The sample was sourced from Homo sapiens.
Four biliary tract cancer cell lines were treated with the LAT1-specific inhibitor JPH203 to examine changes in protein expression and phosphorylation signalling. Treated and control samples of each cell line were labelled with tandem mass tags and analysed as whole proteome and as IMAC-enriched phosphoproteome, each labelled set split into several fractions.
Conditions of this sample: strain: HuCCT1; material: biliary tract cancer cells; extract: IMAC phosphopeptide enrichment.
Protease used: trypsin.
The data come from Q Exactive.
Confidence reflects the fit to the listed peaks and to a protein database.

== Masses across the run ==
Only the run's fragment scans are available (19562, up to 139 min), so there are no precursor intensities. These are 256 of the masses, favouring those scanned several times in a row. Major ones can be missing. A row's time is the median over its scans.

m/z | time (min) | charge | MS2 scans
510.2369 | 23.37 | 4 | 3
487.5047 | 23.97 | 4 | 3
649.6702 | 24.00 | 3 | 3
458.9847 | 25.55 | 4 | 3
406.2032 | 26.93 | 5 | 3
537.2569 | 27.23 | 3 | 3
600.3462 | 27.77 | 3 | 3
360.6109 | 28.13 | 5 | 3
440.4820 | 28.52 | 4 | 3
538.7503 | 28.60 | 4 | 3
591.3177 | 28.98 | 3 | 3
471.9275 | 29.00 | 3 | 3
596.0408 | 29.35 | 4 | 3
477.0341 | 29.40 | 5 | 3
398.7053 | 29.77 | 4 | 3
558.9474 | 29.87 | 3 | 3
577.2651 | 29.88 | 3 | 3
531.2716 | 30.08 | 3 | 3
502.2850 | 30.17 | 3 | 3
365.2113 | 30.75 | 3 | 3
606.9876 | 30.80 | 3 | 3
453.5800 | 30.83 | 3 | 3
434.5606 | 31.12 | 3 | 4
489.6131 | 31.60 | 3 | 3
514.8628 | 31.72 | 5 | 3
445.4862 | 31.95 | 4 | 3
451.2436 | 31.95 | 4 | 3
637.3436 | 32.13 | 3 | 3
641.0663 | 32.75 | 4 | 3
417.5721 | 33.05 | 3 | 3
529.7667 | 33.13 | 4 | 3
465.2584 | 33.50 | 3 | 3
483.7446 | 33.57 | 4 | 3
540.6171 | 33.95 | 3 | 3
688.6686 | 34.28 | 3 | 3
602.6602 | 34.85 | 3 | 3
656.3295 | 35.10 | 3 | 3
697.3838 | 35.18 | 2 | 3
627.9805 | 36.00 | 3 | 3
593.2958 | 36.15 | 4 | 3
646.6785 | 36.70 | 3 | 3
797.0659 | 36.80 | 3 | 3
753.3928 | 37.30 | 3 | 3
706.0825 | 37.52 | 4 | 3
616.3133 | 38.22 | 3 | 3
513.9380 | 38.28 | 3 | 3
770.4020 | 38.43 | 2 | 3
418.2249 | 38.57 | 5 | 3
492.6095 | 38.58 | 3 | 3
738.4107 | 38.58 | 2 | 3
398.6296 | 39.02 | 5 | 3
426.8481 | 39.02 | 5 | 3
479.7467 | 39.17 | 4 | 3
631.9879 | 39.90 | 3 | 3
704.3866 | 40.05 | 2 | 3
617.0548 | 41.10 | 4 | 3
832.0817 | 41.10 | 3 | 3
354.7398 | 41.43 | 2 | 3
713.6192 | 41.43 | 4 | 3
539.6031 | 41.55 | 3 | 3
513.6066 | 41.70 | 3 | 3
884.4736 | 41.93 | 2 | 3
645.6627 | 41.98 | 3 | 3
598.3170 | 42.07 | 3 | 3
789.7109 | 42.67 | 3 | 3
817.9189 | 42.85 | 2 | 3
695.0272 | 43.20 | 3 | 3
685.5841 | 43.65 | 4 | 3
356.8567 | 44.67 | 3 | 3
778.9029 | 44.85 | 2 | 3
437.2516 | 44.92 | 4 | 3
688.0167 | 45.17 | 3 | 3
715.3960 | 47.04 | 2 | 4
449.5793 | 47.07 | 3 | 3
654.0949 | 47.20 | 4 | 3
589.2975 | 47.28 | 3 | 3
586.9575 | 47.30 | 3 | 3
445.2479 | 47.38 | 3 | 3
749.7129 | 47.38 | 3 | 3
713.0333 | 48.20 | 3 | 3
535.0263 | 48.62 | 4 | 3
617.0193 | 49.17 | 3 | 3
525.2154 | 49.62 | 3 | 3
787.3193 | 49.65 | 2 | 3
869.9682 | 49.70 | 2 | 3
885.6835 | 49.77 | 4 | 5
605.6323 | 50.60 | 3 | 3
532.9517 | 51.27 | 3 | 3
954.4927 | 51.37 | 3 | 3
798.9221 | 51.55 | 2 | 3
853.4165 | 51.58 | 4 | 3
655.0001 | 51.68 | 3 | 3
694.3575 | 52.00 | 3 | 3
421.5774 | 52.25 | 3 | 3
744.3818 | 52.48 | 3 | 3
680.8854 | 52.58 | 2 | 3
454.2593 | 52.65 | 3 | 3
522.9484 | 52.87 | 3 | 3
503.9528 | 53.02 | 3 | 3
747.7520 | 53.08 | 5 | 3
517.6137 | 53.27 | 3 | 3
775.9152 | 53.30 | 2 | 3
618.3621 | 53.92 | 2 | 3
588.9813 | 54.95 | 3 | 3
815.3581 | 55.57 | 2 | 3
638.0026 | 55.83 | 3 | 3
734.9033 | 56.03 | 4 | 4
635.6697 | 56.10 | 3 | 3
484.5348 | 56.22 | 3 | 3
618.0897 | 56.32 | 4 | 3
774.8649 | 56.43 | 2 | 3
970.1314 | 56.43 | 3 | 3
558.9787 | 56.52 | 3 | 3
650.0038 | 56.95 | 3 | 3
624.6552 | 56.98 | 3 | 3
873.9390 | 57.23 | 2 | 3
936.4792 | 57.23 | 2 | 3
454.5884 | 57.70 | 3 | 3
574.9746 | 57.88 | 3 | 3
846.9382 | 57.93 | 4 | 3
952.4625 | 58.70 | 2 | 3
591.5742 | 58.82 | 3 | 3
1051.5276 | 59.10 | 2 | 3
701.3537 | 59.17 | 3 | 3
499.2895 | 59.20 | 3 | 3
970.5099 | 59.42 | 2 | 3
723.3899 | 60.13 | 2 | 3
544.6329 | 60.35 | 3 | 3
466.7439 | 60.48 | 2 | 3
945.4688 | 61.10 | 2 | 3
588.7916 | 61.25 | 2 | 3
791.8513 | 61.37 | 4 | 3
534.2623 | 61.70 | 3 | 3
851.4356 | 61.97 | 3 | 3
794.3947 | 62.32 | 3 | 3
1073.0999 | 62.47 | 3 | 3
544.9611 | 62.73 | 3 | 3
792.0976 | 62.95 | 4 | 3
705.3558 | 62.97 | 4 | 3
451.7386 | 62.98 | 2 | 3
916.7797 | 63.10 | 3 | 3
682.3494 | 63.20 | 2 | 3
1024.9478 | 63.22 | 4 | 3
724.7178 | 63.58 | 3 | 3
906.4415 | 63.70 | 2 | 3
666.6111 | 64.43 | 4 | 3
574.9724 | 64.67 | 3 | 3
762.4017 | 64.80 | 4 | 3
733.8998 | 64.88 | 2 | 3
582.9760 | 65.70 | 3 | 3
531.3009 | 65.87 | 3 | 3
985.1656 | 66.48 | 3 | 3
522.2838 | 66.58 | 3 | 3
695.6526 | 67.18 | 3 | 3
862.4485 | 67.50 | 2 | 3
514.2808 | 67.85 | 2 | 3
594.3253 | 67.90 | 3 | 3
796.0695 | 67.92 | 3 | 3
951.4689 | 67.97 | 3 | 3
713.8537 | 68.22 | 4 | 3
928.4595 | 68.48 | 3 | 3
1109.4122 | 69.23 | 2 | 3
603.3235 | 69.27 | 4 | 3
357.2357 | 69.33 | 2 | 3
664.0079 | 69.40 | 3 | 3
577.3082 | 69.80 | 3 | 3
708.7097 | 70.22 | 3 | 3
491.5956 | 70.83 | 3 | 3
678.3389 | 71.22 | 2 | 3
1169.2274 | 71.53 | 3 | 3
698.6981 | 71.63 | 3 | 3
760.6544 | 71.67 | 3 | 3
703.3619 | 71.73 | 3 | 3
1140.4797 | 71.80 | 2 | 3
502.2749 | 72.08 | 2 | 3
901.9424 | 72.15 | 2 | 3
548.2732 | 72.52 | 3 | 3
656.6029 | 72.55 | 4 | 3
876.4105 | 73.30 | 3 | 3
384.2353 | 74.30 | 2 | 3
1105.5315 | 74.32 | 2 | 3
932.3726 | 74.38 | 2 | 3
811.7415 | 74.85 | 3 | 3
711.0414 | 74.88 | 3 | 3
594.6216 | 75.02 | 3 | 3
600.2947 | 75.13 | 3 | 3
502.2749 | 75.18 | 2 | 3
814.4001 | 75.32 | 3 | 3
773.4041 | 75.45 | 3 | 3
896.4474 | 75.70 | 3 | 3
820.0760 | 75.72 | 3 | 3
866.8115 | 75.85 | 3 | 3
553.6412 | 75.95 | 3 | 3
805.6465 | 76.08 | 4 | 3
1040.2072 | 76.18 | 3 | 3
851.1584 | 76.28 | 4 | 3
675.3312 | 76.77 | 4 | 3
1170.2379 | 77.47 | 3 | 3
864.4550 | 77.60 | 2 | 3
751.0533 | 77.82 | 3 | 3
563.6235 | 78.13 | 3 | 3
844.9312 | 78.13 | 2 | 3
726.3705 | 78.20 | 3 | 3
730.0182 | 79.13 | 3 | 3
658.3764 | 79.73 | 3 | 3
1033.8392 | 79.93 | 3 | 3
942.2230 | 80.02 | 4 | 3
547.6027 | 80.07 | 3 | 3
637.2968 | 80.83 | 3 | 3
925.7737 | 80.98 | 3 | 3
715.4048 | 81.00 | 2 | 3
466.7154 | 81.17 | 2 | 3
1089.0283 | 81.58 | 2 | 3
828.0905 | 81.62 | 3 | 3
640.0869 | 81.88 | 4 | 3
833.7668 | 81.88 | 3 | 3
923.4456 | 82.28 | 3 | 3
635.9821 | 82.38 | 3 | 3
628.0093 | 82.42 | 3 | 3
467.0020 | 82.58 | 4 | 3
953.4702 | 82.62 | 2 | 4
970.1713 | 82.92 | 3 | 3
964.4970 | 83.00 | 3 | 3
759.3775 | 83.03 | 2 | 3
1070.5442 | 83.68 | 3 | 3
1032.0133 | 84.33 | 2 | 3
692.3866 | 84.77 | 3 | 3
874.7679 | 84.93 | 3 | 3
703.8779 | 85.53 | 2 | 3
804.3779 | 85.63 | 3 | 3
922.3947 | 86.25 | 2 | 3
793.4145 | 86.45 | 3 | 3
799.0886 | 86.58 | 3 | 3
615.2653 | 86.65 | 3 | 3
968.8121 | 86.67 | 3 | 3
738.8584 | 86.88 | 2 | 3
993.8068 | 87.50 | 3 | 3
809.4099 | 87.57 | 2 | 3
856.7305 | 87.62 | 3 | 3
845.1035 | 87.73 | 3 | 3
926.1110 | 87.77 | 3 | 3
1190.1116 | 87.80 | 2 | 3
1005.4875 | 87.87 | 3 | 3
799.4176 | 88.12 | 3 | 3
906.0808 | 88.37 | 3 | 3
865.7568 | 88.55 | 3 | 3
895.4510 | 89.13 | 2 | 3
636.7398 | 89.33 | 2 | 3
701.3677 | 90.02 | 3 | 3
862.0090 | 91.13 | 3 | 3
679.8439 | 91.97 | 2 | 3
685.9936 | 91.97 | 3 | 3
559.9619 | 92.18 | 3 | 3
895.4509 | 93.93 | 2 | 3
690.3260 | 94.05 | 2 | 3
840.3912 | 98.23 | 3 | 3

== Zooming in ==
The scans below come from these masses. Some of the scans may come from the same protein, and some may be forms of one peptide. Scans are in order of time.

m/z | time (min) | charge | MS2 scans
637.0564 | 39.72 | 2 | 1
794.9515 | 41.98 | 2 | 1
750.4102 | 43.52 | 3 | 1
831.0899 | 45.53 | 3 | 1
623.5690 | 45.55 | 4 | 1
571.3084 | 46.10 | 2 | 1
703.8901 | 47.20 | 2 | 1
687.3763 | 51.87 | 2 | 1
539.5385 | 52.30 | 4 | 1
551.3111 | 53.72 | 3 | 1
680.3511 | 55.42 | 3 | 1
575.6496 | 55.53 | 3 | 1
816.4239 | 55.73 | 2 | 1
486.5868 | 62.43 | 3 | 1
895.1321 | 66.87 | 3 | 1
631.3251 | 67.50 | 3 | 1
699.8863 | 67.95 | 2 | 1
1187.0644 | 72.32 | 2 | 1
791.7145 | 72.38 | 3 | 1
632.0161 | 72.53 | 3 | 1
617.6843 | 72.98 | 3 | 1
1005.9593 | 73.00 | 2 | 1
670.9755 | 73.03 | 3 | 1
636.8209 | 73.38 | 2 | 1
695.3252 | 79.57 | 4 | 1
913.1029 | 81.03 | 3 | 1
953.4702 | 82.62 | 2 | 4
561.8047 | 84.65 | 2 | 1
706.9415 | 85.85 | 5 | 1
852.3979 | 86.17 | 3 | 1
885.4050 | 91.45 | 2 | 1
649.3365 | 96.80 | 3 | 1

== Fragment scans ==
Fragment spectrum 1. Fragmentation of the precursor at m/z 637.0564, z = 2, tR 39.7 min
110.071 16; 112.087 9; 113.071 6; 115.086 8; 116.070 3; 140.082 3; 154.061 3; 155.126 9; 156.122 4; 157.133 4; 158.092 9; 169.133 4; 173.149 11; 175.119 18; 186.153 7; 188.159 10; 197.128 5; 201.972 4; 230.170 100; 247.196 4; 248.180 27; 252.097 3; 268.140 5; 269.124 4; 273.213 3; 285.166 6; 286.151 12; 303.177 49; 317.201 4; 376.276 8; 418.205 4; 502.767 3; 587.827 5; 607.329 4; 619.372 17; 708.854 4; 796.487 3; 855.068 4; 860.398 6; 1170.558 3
Marked peaks: none
Ranked matches: no confident match

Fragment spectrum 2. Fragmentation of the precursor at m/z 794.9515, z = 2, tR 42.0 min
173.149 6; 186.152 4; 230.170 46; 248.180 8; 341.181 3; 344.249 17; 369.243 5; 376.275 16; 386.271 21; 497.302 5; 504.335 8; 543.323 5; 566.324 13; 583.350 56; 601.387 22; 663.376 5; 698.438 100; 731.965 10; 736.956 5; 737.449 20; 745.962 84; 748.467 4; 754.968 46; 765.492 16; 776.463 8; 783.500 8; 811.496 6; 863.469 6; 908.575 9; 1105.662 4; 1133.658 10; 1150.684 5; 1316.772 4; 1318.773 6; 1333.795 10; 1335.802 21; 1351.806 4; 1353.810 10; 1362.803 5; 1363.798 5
Marked peaks:
mz,ion
230.170,whole tag
376.275,y1
386.271,b1
497.302,b2-NH3
504.335,y2
583.350,b3-H3PO4
601.387,y3
698.438,y4
745.962,prec-H3PO4^2
908.575,y6
1105.662,y8-H3PO4
Ranked matches: {"(tmt)-RQS(ph)PLPPQK(tmt)": 0.99}

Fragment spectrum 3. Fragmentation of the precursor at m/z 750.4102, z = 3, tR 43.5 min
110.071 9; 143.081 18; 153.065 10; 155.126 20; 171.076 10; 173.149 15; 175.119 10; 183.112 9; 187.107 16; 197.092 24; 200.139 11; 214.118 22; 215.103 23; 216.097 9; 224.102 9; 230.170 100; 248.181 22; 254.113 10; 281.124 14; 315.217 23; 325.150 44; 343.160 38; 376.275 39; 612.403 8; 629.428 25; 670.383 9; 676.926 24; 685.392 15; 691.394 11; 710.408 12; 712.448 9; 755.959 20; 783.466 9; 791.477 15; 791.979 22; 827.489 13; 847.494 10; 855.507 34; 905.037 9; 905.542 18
Marked peaks: none
Ranked matches: not identified

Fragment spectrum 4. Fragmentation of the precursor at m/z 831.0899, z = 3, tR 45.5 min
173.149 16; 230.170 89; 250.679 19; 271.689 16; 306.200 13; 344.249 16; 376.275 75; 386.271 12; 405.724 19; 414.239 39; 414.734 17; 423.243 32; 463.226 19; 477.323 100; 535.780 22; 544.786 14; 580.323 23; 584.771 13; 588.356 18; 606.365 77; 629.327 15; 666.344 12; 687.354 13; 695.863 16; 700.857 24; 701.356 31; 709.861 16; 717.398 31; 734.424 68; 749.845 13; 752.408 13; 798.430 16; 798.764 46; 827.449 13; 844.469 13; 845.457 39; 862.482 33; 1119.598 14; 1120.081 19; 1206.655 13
Marked peaks:
mz,ion
230.170,whole tag
271.689,b2^2
306.200,b3-H3PO4^2
376.275,y1
386.271,b1
414.239,b5-H3PO4^2
463.226,b5^2
477.323,y2
544.786,b8-H3PO4^2
584.771,b8-H2O^2
588.356,y3-H2O
606.365,y3
666.344,b11-H3PO4^2
709.861,b12-H3PO4^2
717.398,y4-NH3
734.424,y4
749.845,b12-H2O^2
798.430,prec-H3PO4^3
844.469,y5-H2O
845.457,y5-NH3
862.482,y5
1206.655,y9
Ranked matches: {"(tmt)-RRS(ph)TDSSSVSGSLQQETK(tmt)": 0.95}

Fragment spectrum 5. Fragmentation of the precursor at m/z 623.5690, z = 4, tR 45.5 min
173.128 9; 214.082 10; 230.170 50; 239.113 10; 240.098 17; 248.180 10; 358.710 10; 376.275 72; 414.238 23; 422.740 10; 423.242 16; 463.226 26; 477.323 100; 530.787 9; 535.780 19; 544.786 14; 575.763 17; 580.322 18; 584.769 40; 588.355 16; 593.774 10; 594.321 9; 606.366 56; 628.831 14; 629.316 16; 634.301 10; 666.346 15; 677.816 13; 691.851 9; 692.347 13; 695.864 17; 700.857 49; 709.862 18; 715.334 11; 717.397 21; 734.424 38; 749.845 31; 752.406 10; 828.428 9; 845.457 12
Marked peaks:
mz,ion
230.170,whole tag
358.710,y4-H2O^2
376.275,y1
414.238,b5-H3PO4^2
422.740,y5-H2O^2
463.226,b5^2
477.323,y2
544.786,b8-H3PO4^2
584.769,b8-H2O^2
588.355,y3-H2O
593.774,b8^2
594.321,b9-H3PO4^2
606.366,y3
634.301,b9-H2O^2
666.346,b11-H3PO4^2
677.816,b10-H2O^2
692.347,b3-NH3
709.862,b12-H3PO4^2
715.334,b11^2
717.397,y4-NH3
734.424,y4
749.845,b12-H2O^2
845.457,y5-NH3
Ranked matches: {"(tmt)-RRS(ph)TDSSSVSGSLQQETK(tmt)": 0.50, "(tmt)-RRST(ph)DSSSVSGSLQQETK(tmt)": 0.25, "(tmt)-RRSTDSSS(ph)VSGSLQQETK(tmt)": 0.10, "(tmt)-RRSTDSS(ph)SVSGSLQQETK(tmt)": 0.10}

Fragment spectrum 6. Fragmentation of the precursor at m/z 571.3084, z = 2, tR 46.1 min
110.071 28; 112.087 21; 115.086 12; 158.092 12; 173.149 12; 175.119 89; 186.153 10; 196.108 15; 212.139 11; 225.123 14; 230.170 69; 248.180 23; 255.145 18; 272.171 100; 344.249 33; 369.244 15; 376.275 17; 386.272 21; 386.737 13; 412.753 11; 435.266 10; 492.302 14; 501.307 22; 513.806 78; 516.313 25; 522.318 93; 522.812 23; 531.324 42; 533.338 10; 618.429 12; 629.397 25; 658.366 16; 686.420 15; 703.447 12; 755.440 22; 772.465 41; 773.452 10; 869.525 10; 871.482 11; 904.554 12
Marked peaks:
mz,ion
112.087,R-NH3 immonium
158.092,y1-NH3
175.119,y1
230.170,whole tag
255.145,y2-NH3
272.171,y2
386.272,b1
386.737,b5-H3PO4^2
435.266,b6-H3PO4^2
516.313,b2-NH3
522.318,prec-H3PO4^2
533.338,b2
618.429,a3
629.397,b3-NH3
658.366,y6-H3PO4
686.420,b4-NH3
703.447,b4
772.465,b5-H3PO4
869.525,b6-H3PO4
Ranked matches: {"(tmt)-RFIGS(ph)PR": 0.99}

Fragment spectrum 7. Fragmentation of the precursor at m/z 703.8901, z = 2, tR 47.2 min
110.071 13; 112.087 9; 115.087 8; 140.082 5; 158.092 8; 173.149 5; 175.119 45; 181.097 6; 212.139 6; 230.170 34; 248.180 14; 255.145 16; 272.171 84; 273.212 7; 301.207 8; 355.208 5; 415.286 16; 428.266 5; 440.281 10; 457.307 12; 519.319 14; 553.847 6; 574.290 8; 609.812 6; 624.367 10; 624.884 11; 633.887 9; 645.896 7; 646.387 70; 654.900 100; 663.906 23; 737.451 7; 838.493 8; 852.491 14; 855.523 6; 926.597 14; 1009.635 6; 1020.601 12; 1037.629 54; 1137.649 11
Marked peaks:
mz,ion
112.087,R-NH3 immonium
158.092,y1-NH3
175.119,y1
230.170,whole tag
255.145,y2-NH3
272.171,y2
273.212,a1
301.207,b1
355.208,y3-H3PO4
428.266,b6^2
440.281,b2-NH3
457.307,b2
519.319,b8-H3PO4^2
624.367,b4-NH3
654.900,prec-H3PO4^2
737.451,b5-NH3
838.493,b6-NH3
852.491,y8-H3PO4
855.523,b6
1037.629,b8-H3PO4
Ranked matches: {"(tmt)-ARPSLTVT(ph)PR": 0.99}

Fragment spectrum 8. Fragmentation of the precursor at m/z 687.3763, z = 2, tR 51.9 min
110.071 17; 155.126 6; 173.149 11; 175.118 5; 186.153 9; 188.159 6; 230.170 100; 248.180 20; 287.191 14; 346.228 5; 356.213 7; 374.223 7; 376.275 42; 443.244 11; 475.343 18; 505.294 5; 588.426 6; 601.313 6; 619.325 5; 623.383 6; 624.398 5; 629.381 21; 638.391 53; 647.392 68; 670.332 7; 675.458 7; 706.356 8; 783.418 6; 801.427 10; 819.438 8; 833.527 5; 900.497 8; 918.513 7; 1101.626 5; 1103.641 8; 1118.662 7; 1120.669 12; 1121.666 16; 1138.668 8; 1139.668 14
Marked peaks:
mz,ion
230.170,whole tag
287.191,b1
346.228,a2
356.213,b2-H2O
374.223,b2
376.275,y1
443.244,b3-H3PO4
475.343,y2
588.426,y3
601.313,b5-H3PO4
638.391,prec-H3PO4^2
675.458,y4
801.427,b7-H3PO4
833.527,y6
900.497,b8-H3PO4
Ranked matches: {"(tmt)-GSS(ph)SASIVK(tmt)": 0.90, "(tmt)-GS(ph)SSASIVK(tmt)": 0.05}

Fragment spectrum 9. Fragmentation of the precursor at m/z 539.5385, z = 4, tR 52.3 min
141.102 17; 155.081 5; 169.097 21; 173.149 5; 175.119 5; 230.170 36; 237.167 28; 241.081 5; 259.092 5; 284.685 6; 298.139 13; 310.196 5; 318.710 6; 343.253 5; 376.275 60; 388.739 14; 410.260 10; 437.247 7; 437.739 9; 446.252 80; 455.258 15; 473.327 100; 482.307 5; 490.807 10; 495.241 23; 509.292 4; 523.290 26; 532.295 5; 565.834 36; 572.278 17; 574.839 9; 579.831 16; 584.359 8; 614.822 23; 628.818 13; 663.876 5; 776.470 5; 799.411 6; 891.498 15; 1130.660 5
Marked peaks:
mz,ion
141.102,internal-PA-CO
155.081,internal-PG
169.097,internal-PA
230.170,whole tag
237.167,y2^2
241.081,internal-EE-H2O
259.092,internal-EE
298.139,internal-PAE
310.196,b3-NH3^2
318.710,b3^2
343.253,b1
376.275,y1
388.739,b5-H3PO4^2
446.252,b6-H3PO4^2
473.327,y2
495.241,b6^2
523.290,b8-H3PO4^2
572.278,b8^2
579.831,b9-H3PO4^2
584.359,y3-H2O
628.818,b9^2
663.876,b11-H3PO4^2
776.470,b5-H3PO4
891.498,b6-H3PO4
Ranked matches: {"(tmt)-IHRAS(ph)DPGLPAEEPK(tmt)": 0.99}

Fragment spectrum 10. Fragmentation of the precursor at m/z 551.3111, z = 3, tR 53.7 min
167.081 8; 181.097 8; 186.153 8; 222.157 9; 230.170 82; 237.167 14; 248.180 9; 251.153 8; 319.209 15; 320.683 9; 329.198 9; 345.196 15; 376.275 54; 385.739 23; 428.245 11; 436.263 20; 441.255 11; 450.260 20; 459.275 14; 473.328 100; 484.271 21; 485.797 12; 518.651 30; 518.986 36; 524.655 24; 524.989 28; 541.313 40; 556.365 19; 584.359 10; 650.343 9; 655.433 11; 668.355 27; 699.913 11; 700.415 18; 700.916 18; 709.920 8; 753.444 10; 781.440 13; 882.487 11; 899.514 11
Marked peaks:
mz,ion
230.170,whole tag
237.167,y2^2
251.153,b2^2
345.196,b1
376.275,y1
441.255,b6-H2O^2
450.260,b6^2
473.328,y2
484.271,y6^2
518.651,prec-H3PO4^3
518.986,prec-H3PO4^3 iso1
541.313,b8-H3PO4^2
556.365,y3-H3PO4
655.433,y4-H3PO4
668.355,b4-NH3
781.440,b5-NH3
882.487,b6-NH3
899.514,b6
Ranked matches: {"(tmt)-DRPSLTVT(ph)PK(tmt)": 0.99}

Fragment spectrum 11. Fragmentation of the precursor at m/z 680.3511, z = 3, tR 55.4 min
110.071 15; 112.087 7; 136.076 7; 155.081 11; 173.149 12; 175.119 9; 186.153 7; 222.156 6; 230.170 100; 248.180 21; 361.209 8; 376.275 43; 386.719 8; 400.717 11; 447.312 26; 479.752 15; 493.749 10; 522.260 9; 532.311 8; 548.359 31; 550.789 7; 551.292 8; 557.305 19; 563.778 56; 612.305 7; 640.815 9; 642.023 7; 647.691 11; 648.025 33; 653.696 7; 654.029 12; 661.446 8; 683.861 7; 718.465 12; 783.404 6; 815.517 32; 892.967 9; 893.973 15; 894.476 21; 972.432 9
Marked peaks:
mz,ion
112.087,R-NH3 immonium
155.081,internal-PG
230.170,whole tag
361.209,b1
376.275,y1
400.717,b5^2
447.312,y2
493.749,b7^2
522.260,b8^2
548.359,y3
557.305,b3-NH3
563.778,b9-H3PO4^2
612.305,b10-H3PO4^2
640.815,b11-H3PO4^2
647.691,prec-H3PO4^3
661.446,y4
718.465,y5
783.404,b5-NH3
815.517,y6
Ranked matches: {"(tmt)-MGRPEGEGT(ph)PGLTAK(tmt)": 0.99}

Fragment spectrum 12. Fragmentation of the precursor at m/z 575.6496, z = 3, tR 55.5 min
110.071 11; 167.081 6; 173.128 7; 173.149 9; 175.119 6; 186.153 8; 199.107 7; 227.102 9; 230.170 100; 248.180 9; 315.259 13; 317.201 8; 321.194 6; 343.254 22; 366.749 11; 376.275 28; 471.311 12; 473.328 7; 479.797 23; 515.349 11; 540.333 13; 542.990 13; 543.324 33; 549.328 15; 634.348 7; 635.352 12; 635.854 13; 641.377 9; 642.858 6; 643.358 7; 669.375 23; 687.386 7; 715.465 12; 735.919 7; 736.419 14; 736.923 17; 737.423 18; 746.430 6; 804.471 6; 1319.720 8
Marked peaks:
mz,ion
230.170,whole tag
315.259,a1
343.254,b1
366.749,y4^2
376.275,y1
471.311,b2
479.797,y6^2
515.349,y2-NH3
540.333,b3-H3PO4
542.990,prec-H3PO4^3
642.858,y9-H3PO4^2
643.358,y9-H3PO4^2 iso1
669.375,b4-H3PO4
715.465,y4-NH3
Ranked matches: {"(tmt)-LQS(ph)EPESIRK(tmt)": 0.99}

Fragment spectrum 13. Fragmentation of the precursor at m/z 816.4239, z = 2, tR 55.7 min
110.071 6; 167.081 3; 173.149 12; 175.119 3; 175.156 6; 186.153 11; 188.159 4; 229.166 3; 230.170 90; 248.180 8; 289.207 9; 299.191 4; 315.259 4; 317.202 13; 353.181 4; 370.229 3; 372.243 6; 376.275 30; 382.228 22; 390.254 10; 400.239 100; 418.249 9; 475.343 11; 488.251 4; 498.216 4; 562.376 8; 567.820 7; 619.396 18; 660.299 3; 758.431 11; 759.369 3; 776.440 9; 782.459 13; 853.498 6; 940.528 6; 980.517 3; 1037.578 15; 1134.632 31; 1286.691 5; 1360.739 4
Marked peaks:
mz,ion
230.170,whole tag
289.207,a1
317.202,b1
353.181,internal-PPSA
376.275,y1
400.239,b2-H3PO4
418.249,y6-H2O^2
475.343,y2
498.216,b2
562.376,y3
567.820,y9^2
619.396,y4
782.459,y5
853.498,y6
940.528,y7
1037.578,y8
1134.632,y9
Ranked matches: {"(tmt)-ST(ph)PPSAYGSVK(tmt)": 0.95}

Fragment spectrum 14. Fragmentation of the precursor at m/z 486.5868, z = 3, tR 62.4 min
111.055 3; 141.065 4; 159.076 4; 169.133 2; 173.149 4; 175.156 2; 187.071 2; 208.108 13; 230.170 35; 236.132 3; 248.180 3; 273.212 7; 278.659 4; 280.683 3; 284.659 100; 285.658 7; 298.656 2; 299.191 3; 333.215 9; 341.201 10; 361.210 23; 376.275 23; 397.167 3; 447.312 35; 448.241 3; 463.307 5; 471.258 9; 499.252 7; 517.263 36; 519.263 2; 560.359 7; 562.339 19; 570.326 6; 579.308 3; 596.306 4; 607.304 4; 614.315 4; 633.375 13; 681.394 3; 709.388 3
Marked peaks:
mz,ion
230.170,whole tag
333.215,a1
361.210,b1
376.275,y1
447.312,y2
448.241,b2
517.263,b3-H3PO4
562.339,y3
614.315,b4-H3PO4
633.375,y4
Ranked matches: {"(tmt)-MSS(ph)PLADAK(tmt)": 0.98}

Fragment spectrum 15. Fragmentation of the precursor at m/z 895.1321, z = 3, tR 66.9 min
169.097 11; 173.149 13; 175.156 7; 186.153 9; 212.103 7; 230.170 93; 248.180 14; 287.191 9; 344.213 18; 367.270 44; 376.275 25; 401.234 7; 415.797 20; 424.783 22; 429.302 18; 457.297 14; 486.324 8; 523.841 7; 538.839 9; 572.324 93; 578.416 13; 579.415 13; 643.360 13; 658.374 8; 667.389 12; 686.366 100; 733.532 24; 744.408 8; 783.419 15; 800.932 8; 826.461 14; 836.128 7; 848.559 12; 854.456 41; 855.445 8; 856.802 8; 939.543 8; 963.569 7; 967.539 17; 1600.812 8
Marked peaks:
mz,ion
169.097,internal-PA
212.103,internal-NP
230.170,whole tag
287.191,b1
344.213,b2
367.270,y2^2
376.275,y1
424.783,y3^2
429.302,a3
457.297,b3
538.839,y5^2
572.324,b4
658.374,a5
667.389,y7^2
686.366,b5
733.532,y2
783.419,b6
826.461,a7
848.559,y3
854.456,b7
939.543,a8
967.539,b8
Ranked matches: {"(tmt)-GGIDNPAITS(ph)DQELDDK(tmt)K(tmt)": 0.60, "(tmt)-GGIDNPAIT(ph)SDQELDDK(tmt)K(tmt)": 0.40}

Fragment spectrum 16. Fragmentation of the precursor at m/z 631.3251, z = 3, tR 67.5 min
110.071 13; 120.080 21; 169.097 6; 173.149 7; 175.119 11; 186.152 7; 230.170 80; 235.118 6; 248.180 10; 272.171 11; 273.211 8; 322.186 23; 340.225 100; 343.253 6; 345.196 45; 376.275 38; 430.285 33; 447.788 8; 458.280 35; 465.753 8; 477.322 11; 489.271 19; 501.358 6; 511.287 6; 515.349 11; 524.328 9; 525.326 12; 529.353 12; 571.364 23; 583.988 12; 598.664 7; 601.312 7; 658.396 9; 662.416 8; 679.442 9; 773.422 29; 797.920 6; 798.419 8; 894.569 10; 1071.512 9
Marked peaks:
mz,ion
120.080,F immonium
230.170,whole tag
340.225,y3^2
345.196,b1
376.275,y1
430.285,a2
458.280,b2
511.287,y7-H3PO4^2
515.349,y2-NH3
571.364,b3
598.664,prec-H3PO4^3
658.396,b4
662.416,y3-NH3
679.442,y3
773.422,b5
Ranked matches: {"(tmt)-DIISDTS(ph)GDFRK(tmt)": 0.50, "(tmt)-DIISDT(ph)SGDFRK(tmt)": 0.45}

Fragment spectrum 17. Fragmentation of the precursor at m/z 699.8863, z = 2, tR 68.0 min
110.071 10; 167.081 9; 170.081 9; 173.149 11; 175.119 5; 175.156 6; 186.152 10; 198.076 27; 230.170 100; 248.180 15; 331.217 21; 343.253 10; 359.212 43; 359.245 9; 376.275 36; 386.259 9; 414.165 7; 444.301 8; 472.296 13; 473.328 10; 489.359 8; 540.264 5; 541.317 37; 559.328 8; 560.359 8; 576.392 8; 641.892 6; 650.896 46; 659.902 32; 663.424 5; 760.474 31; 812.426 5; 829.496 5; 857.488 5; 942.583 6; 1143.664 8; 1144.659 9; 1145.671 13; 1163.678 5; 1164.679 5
Marked peaks:
mz,ion
230.170,whole tag
331.217,a1
359.212,b1
359.245,y1-NH3
376.275,y1
444.301,a2
472.296,b2
489.359,y2
541.317,b3-H3PO4
576.392,y3
650.896,prec-H3PO4^2
663.424,y4
760.474,y5
812.426,b6-H3PO4
829.496,y6-H3PO4
942.583,y7-H3PO4
Ranked matches: {"(tmt)-ELS(ph)PSSLK(tmt)": 0.99}

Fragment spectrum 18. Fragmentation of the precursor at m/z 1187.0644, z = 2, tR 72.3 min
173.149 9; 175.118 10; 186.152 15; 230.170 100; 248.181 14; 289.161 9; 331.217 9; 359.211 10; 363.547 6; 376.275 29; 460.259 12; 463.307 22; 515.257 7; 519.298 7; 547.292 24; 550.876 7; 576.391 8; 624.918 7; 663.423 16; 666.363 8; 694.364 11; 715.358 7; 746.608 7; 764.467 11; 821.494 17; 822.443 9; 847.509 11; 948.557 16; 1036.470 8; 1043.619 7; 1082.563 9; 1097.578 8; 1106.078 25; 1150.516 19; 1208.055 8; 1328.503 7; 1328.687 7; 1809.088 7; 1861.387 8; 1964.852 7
Marked peaks:
mz,ion
230.170,whole tag
331.217,a1
359.211,b1
376.275,y1
460.259,b2
463.307,y2
519.298,a3
547.292,b3
576.391,y3
663.423,y4
666.363,a4
694.364,b4
764.467,y5
847.509,y6-CH4SO
948.557,y7-CH4SO
1036.470,b8-H3PO4
1150.516,b9-H3PO4
Ranked matches: {"(tmt)-ETSFGS(ph)SENITM(ox)TSLSK(tmt)": 0.55, "(tmt)-ETSFGSS(ph)ENITM(ox)TSLSK(tmt)": 0.35, "(tmt)-ETSFGSSENIT(ph)M(ox)TSLSK(tmt)": 0.10}

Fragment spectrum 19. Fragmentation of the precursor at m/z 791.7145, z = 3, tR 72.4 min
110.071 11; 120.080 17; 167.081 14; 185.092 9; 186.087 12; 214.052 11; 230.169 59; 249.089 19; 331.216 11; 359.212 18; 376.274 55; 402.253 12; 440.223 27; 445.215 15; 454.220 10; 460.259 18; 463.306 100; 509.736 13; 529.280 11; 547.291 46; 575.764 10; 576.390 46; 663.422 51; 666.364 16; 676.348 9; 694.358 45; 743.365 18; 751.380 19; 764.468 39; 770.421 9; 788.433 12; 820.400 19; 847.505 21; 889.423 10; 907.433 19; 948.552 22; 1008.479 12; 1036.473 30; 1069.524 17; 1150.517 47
Marked peaks:
mz,ion
120.080,F immonium
230.169,whole tag
249.089,internal-TM(ox)
331.216,a1
359.212,b1
376.274,y1
460.259,b2
463.306,y2
529.280,b3-H2O
547.291,b3
576.390,y3
663.422,y4
666.364,a4
676.348,b4-H2O
694.358,b4
751.380,b5
764.468,y5
820.400,b6-H3PO4
847.505,y6-CH4SO
907.433,b7-H3PO4
948.552,y7-CH4SO
1036.473,b8-H3PO4
1150.517,b9-H3PO4
Ranked matches: {"(tmt)-ETSFGS(ph)SENITM(ox)TSLSK(tmt)": 0.70, "(tmt)-ETSFGSS(ph)ENITM(ox)TSLSK(tmt)": 0.30}

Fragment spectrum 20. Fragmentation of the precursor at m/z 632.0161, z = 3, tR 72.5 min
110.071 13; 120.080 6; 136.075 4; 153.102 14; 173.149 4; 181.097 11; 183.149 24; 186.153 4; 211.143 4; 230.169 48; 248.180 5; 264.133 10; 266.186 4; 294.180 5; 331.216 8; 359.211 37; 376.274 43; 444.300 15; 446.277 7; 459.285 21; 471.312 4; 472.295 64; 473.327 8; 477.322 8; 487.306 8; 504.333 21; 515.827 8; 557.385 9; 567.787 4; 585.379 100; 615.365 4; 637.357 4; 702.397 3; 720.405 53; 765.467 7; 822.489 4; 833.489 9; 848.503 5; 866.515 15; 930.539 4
Marked peaks: none
Ranked matches: no confident match

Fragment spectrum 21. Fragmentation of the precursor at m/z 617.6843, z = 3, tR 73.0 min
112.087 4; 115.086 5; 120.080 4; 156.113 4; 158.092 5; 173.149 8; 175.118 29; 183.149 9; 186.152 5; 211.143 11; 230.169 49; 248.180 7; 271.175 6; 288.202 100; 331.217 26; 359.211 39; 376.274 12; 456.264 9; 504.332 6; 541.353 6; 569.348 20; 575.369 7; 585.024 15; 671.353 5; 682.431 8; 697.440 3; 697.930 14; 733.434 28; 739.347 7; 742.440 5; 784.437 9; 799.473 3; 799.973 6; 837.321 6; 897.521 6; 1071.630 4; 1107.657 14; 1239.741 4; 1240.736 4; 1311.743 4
Marked peaks:
mz,ion
112.087,R-NH3 immonium
158.092,y1-NH3
175.118,y1
183.149,internal-PL-CO
211.143,internal-PL
230.169,whole tag
271.175,y2-NH3
288.202,y2
331.217,a1
359.211,b1
456.264,b2
541.353,a3
569.348,b3
585.024,prec-H3PO4^3
682.431,b4
697.930,y10-H3PO4^2
733.434,b9-H3PO4^2
1071.630,y7-H3PO4
Ranked matches: {"(tmt)-EPLIIS(ph)K(tmt)EDIR": 0.65, "(tmt)-EPLILS(ph)K(tmt)EDIR": 0.35}

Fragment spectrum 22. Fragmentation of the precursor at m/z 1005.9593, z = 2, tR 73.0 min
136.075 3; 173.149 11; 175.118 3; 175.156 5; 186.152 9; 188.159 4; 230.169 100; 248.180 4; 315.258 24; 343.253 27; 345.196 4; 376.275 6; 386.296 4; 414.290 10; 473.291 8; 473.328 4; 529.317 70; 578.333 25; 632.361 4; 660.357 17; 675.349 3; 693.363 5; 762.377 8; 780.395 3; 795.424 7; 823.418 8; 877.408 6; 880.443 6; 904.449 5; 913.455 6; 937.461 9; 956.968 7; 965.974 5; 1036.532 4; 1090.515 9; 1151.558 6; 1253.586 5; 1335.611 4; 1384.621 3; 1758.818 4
Marked peaks:
mz,ion
136.075,Y immonium
230.169,whole tag
315.258,a1
343.253,b1
386.296,a2
414.290,b2
473.291,internal-DK(tmt)
529.317,b3
578.333,y3
632.361,a4
660.357,b4
675.349,y4-H2O
693.363,y4
762.377,y5-H3PO4
795.424,a5
823.418,b5
877.408,y6-H3PO4
880.443,b6
904.449,b13-H3PO4^2
937.461,b7
956.968,prec-H3PO4^2
1036.532,b8
1090.515,y9-H3PO4
1151.558,b9
1253.586,y10-H3PO4
1335.611,b11-H3PO4
1384.621,y11-H3PO4
Ranked matches: {"(tmt)-LADMYGGVDS(ph)DK(tmt)DS": 0.99}

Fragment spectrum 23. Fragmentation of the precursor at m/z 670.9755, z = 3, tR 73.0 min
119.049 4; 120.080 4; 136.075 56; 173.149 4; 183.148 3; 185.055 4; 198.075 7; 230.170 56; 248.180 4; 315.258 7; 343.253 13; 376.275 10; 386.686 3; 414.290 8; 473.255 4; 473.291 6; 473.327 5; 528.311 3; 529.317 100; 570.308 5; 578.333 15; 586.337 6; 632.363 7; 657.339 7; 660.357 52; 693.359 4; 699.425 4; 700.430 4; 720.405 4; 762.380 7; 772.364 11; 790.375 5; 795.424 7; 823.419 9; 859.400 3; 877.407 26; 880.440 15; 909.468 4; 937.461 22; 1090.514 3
Same neutral mass as scan 22, in a different charge state and at about the same time. Shared peaks include scan 22's b2, b3, b4, b5, b6, b7, y3 and y4.
Marked peaks:
mz,ion
136.075,Y immonium
230.170,whole tag
315.258,a1
343.253,b1
414.290,b2
473.291,internal-DK(tmt)
529.317,b3
578.333,y3
632.363,a4
660.357,b4
693.359,y4
762.380,y5-H3PO4
795.424,a5
823.419,b5
877.407,y6-H3PO4
880.440,b6
909.468,a7
937.461,b7
1090.514,y9-H3PO4
Ranked matches: {"(tmt)-LADMYGGVDS(ph)DK(tmt)DS": 0.99}

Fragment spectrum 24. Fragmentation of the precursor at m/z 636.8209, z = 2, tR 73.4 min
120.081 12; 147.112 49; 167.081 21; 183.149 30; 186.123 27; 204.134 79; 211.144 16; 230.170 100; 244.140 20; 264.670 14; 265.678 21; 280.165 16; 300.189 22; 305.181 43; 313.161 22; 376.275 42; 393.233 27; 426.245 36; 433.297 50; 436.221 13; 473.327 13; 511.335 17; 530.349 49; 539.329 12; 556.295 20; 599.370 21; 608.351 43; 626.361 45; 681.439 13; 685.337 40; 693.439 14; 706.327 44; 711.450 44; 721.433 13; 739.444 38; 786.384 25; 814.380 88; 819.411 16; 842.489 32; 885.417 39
Marked peaks: none
Ranked matches: unassigned

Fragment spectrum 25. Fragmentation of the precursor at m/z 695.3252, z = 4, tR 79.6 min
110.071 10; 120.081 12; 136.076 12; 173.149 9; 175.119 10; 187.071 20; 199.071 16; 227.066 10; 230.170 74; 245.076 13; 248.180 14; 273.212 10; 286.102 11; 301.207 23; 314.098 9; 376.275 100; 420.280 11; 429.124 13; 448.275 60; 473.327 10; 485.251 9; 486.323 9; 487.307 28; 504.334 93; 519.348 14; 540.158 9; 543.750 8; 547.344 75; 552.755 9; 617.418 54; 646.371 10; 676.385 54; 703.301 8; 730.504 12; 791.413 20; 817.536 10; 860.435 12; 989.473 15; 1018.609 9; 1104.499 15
Marked peaks:
mz,ion
120.081,F immonium
187.071,internal-GE
227.066,internal-ED-H2O
230.170,whole tag
245.076,internal-ED
273.212,a1
301.207,b1
376.275,y1
420.280,a2
448.275,b2
486.323,y2-H2O
487.307,y2-NH3
504.334,y2
519.348,a3
547.344,b3
617.418,y3
676.385,b4
730.504,y4
791.413,b5
817.536,y5
860.435,b6-H3PO4
989.473,b7-H3PO4
1018.609,y8
1104.499,b8-H3PO4
Ranked matches: {"(tmt)-AFVEDS(ph)EDEDGAGEGGSSLLQK(tmt)": 0.99}

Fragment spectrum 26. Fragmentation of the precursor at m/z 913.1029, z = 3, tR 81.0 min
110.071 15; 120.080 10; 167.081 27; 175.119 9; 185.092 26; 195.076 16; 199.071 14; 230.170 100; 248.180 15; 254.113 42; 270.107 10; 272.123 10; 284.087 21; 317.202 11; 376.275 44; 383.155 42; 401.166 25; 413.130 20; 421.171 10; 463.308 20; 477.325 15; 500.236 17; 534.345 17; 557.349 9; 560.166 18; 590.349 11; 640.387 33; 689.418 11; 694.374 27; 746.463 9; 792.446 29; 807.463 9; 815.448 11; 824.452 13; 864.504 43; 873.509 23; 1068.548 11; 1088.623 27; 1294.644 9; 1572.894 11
Marked peaks:
mz,ion
167.081,b2-H2O
185.092,b2
230.170,whole tag
254.113,b3-H2O
272.123,b3
376.275,y1
383.155,b4-H2O
401.166,b4
463.308,y2
500.236,b5
534.345,y3
694.374,y4
807.463,y5
1068.548,y8
1294.644,y10
Ranked matches: {"(ac)-AASEVAGVVANAPS(ph)PPESSSLC(cam)ASK(tmt)": 0.90}

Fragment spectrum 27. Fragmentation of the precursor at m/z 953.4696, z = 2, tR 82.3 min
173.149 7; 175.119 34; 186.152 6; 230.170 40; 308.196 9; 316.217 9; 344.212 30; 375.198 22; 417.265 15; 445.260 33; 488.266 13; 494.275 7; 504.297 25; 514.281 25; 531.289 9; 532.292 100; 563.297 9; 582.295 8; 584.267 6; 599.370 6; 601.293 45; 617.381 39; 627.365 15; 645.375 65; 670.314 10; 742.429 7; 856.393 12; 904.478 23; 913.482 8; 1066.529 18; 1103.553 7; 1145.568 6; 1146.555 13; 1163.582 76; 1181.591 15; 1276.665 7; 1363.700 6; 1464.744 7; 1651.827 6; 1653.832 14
Marked peaks:
mz,ion
175.119,y1
230.170,whole tag
308.196,internal-LPP
316.217,a1
344.212,b1
375.198,y3
417.265,a2
445.260,b2
494.275,internal-PPLW
504.297,a3
514.281,b3-H2O
532.292,b3
582.295,y10-H3PO4^2
584.267,y5-NH3
601.293,y5
617.381,a4
627.365,b4-H2O
645.375,b4
670.314,y6-H3PO4
742.429,b5
856.393,y7-H3PO4
904.478,prec-H3PO4^2
1066.529,y9-H3PO4
1163.582,y10-H3PO4
1276.665,y11-H3PO4
1363.700,y12-H3PO4
1464.744,y13-H3PO4
Ranked matches: {"(tmt)-NTSLPPLWS(ph)PEAER": 0.99}

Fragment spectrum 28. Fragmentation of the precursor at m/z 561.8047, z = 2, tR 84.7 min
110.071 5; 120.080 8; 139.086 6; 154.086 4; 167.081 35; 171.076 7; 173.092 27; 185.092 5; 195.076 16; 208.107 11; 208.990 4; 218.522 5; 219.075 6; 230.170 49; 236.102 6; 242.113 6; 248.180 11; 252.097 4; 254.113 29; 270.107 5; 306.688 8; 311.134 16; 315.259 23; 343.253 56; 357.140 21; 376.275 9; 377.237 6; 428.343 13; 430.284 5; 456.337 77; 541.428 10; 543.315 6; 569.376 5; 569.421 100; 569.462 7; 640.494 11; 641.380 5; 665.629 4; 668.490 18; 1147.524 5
Marked peaks:
mz,ion
173.092,y2
230.170,whole tag
242.113,y3-H3PO4
315.259,a1
343.253,b1
357.140,y4-H3PO4
428.343,a2
456.337,b2
541.428,a3
569.421,b3
640.494,a4
668.490,b4
Ranked matches: {"(tmt)-ILLVDS(ph)PG": 0.99}

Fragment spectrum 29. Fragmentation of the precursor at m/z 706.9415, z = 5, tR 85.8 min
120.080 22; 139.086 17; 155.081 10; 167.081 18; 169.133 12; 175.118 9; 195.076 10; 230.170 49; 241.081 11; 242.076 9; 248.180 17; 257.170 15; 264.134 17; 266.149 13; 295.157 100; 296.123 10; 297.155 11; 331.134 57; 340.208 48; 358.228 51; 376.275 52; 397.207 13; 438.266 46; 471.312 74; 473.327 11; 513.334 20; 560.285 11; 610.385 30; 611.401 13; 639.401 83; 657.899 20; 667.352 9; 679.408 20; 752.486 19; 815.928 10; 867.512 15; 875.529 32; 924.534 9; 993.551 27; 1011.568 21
Marked peaks:
mz,ion
155.081,internal-GP
230.170,whole tag
257.170,y2^2
266.149,internal-PPA
297.155,internal-PAQ
340.208,y4-H3PO4^2
358.228,b1
376.275,y1
397.207,internal-PALD
438.266,y6-H3PO4^2
471.312,b2
513.334,y2
610.385,y3
639.401,b4
667.352,y10-H3PO4^2
679.408,y4-H3PO4
752.486,b5
867.512,b6
875.529,y6-H3PO4
924.534,b7
993.551,b8-H2O
1011.568,b8
Ranked matches: {"(tmt)-QLPALDGSLMGPES(ph)PPAQEEEAPVS(ph)PHK(tmt) as its M+1 isotope": 0.80, "(tmt)-QLPALDGSLMGPES(ph)PPAQ(deam)EEEAPVS(ph)PHK(tmt)": 0.05}

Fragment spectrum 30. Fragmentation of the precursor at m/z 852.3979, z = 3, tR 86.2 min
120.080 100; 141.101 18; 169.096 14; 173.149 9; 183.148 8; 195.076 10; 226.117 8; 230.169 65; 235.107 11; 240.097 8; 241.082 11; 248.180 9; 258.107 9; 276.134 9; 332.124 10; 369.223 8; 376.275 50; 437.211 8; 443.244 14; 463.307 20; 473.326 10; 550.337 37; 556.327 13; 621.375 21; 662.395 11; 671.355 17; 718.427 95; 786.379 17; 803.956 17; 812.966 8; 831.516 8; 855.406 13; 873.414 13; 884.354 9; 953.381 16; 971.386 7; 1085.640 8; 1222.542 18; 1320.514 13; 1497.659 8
Marked peaks:
mz,ion
120.080,F immonium
141.101,internal-PA-CO
169.096,internal-PA
230.169,whole tag
235.107,internal-SF
240.097,internal-QE-H2O
258.107,internal-QE
276.134,internal-FQ
376.275,y1
443.244,b3-H3PO4
463.307,y2
550.337,y3
556.327,b4-H3PO4
621.375,y4
671.355,b5-H3PO4
718.427,y5
786.379,b6-H3PO4
831.516,y6
873.414,b7-H3PO4
884.354,b6
953.381,b7-H2O
971.386,b7
1222.542,b10-H3PO4
1320.514,b10
1497.659,b12-H3PO4
Ranked matches: {"(tmt)-SGS(ph)LDDSFSDFQELPASSK(tmt)": 0.60, "(tmt)-S(ph)GSLDDSFSDFQELPASSK(tmt)": 0.30}

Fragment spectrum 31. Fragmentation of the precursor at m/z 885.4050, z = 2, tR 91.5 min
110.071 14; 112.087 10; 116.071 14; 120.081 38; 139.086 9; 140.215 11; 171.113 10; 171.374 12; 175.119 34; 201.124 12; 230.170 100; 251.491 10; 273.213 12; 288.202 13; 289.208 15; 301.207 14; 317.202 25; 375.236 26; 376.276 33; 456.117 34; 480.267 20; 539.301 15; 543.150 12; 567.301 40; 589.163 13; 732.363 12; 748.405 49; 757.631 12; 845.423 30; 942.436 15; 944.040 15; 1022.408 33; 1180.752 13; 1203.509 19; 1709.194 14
Marked peaks:
mz,ion
112.087,R-NH3 immonium
175.119,y1
201.124,internal-SI
230.170,whole tag
288.202,y2
289.208,a1
317.202,b1
375.236,y3
456.117,internal-PY(ph)D
480.267,b2
539.301,a3
543.150,internal-SPY(ph)D
567.301,b3
748.405,y6
845.423,y7-H2O
1022.408,b6
1203.509,y9
Ranked matches: {"(tmt)-SYSPY(ph)DMLESIR": 0.99}

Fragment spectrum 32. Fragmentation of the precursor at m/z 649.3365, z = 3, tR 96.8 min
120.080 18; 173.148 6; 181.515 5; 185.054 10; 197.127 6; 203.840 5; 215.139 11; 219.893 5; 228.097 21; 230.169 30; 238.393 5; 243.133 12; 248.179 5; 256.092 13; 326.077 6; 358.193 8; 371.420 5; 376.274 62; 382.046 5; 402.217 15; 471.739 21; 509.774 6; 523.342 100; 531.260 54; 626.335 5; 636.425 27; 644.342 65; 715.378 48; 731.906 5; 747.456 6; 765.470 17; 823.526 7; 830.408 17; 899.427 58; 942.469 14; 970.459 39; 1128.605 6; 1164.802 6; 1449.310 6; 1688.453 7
Marked peaks:
mz,ion
120.080,F immonium
215.139,internal-EL-CO
230.169,whole tag
243.133,internal-EL
376.274,y1
402.217,b2
523.342,y2
531.260,b3
626.335,b4-H2O
636.425,y3
644.342,b4
715.378,b5
747.456,y4-H2O
765.470,y4
830.408,b6
899.427,b7-H3PO4
970.459,b8-H3PO4
Ranked matches: {"(tmt)-GDELADS(ph)ALEIFK(tmt)": 0.99}

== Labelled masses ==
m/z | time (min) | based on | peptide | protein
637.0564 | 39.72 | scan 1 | not assigned | -
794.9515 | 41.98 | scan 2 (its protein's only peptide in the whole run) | (tmt)-RQS(ph)PLPPQK(tmt) | SET (rests on one peptide)
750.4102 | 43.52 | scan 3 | not assigned | -
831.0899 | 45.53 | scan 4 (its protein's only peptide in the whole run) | (tmt)-RRS(ph)TDSSSVSGSLQQETK(tmt) | CAAP1 (rests on one peptide)
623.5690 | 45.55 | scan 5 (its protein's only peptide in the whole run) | (tmt)-RRS(ph)TDSSSVSGSLQQETK(tmt) (site uncertain) | CAAP1 (rests on one peptide)
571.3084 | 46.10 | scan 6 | (tmt)-RFIGS(ph)PR | RPS6KB1
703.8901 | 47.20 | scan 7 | (tmt)-ARPSLTVT(ph)PR | HASPIN
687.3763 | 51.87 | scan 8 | (tmt)-GSS(ph)SASIVK(tmt) (site uncertain) | DSG2
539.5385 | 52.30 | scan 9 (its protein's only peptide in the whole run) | (tmt)-IHRAS(ph)DPGLPAEEPK(tmt) | CAD (rests on one peptide)
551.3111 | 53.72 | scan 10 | (tmt)-DRPSLTVT(ph)PK(tmt) | HASPIN
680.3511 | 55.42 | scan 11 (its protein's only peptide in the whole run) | (tmt)-MGRPEGEGT(ph)PGLTAK(tmt) | HOOK2 (rests on one peptide)
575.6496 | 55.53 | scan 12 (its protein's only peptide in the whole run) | (tmt)-LQS(ph)EPESIRK(tmt) | CLTA (rests on one peptide)
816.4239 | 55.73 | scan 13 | (tmt)-ST(ph)PPSAYGSVK(tmt) | ANXA2 (or a close relative)
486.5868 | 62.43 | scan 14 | (tmt)-MSS(ph)PLADAK(tmt) | NUP153
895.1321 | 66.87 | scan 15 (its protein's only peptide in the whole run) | (tmt)-GGIDNPAITS(ph)DQELDDK(tmt)K(tmt) (site uncertain) | ARHGAP5 (rests on one peptide)
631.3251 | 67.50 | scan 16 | (tmt)-DIISDTS(ph)GDFRK(tmt) (site uncertain) | ANXA2 (or a close relative)
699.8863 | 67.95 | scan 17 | (tmt)-ELS(ph)PSSLK(tmt) | MAST4
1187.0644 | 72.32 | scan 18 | (tmt)-ETSFGS(ph)SENITM(ox)TSLSK(tmt) (site uncertain) | SYNRG
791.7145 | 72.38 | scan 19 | (tmt)-ETSFGS(ph)SENITM(ox)TSLSK(tmt) (site uncertain) | SYNRG
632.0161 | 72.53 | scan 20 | not assigned | -
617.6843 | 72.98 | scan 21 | (tmt)-EPLIIS(ph)K(tmt)EDIR (I or L uncertain) | CDH6 (or a close relative)
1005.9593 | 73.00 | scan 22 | (tmt)-LADMYGGVDS(ph)DK(tmt)DS | CDH6
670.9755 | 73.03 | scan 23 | (tmt)-LADMYGGVDS(ph)DK(tmt)DS | CDH6
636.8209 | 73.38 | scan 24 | not assigned | -
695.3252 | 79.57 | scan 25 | (tmt)-AFVEDS(ph)EDEDGAGEGGSSLLQK(tmt) | KRI1
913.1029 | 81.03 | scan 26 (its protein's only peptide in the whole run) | (ac)-AASEVAGVVANAPS(ph)PPESSSLC(cam)ASK(tmt) | RNF214 (rests on one peptide)
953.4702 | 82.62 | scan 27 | (tmt)-NTSLPPLWS(ph)PEAER | NUP153
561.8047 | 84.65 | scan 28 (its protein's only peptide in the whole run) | (tmt)-ILLVDS(ph)PG | GTF3C4 (rests on one peptide)
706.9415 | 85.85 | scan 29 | (tmt)-QLPALDGSLMGPES(ph)PPAQEEEAPVS(ph)PHK(tmt) as its M+1 isotope (uncertain) | KRI1
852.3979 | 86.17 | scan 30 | (tmt)-SGS(ph)LDDSFSDFQELPASSK(tmt) (site uncertain) | SYNRG
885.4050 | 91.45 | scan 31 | (tmt)-SYSPY(ph)DMLESIR | ANXA2 (or a close relative)
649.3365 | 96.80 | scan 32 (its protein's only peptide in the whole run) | (tmt)-GDELADS(ph)ALEIFK(tmt) | TGFBI (rests on one peptide)

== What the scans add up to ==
- Scans 7 and 10: 2 peptides of Serine/threonine-protein kinase haspin (HASPIN, Q8TF76). These scans cover residues 90-99 and 105-114 of its 798 residues.
- Scans 13, 16 and 31: 3 peptides of Annexin A2 (ANXA2, P07355). These scans cover residues 18-28, 158-169 and 234-245 of its 339 residues. Each could also come from a close relative.
- Scans 14 and 27: 2 peptides of Nuclear pore complex protein Nup153 (NUP153, P49790). These scans cover residues 201-214 and 318-326 of its 1475 residues.
- Scans 18, 19 and 30: 2 peptides of Synergin gamma (SYNRG, Q9UMZ2). These scans cover residues 467-485 and 930-946 of its 1314 residues.
- Scans 21, 22 and 23: 2 peptides of Cadherin-6 (CDH6, P55285). These scans cover residues 643-653 and 777-790 of its 790 residues. 1 of the peptides could also come from a close relative.
- Scans 25 and 29: 2 peptides of Protein KRI1 homolog (KRI1, Q8N9T8). These scans cover residues 166-187 and 615-642 of its 703 residues.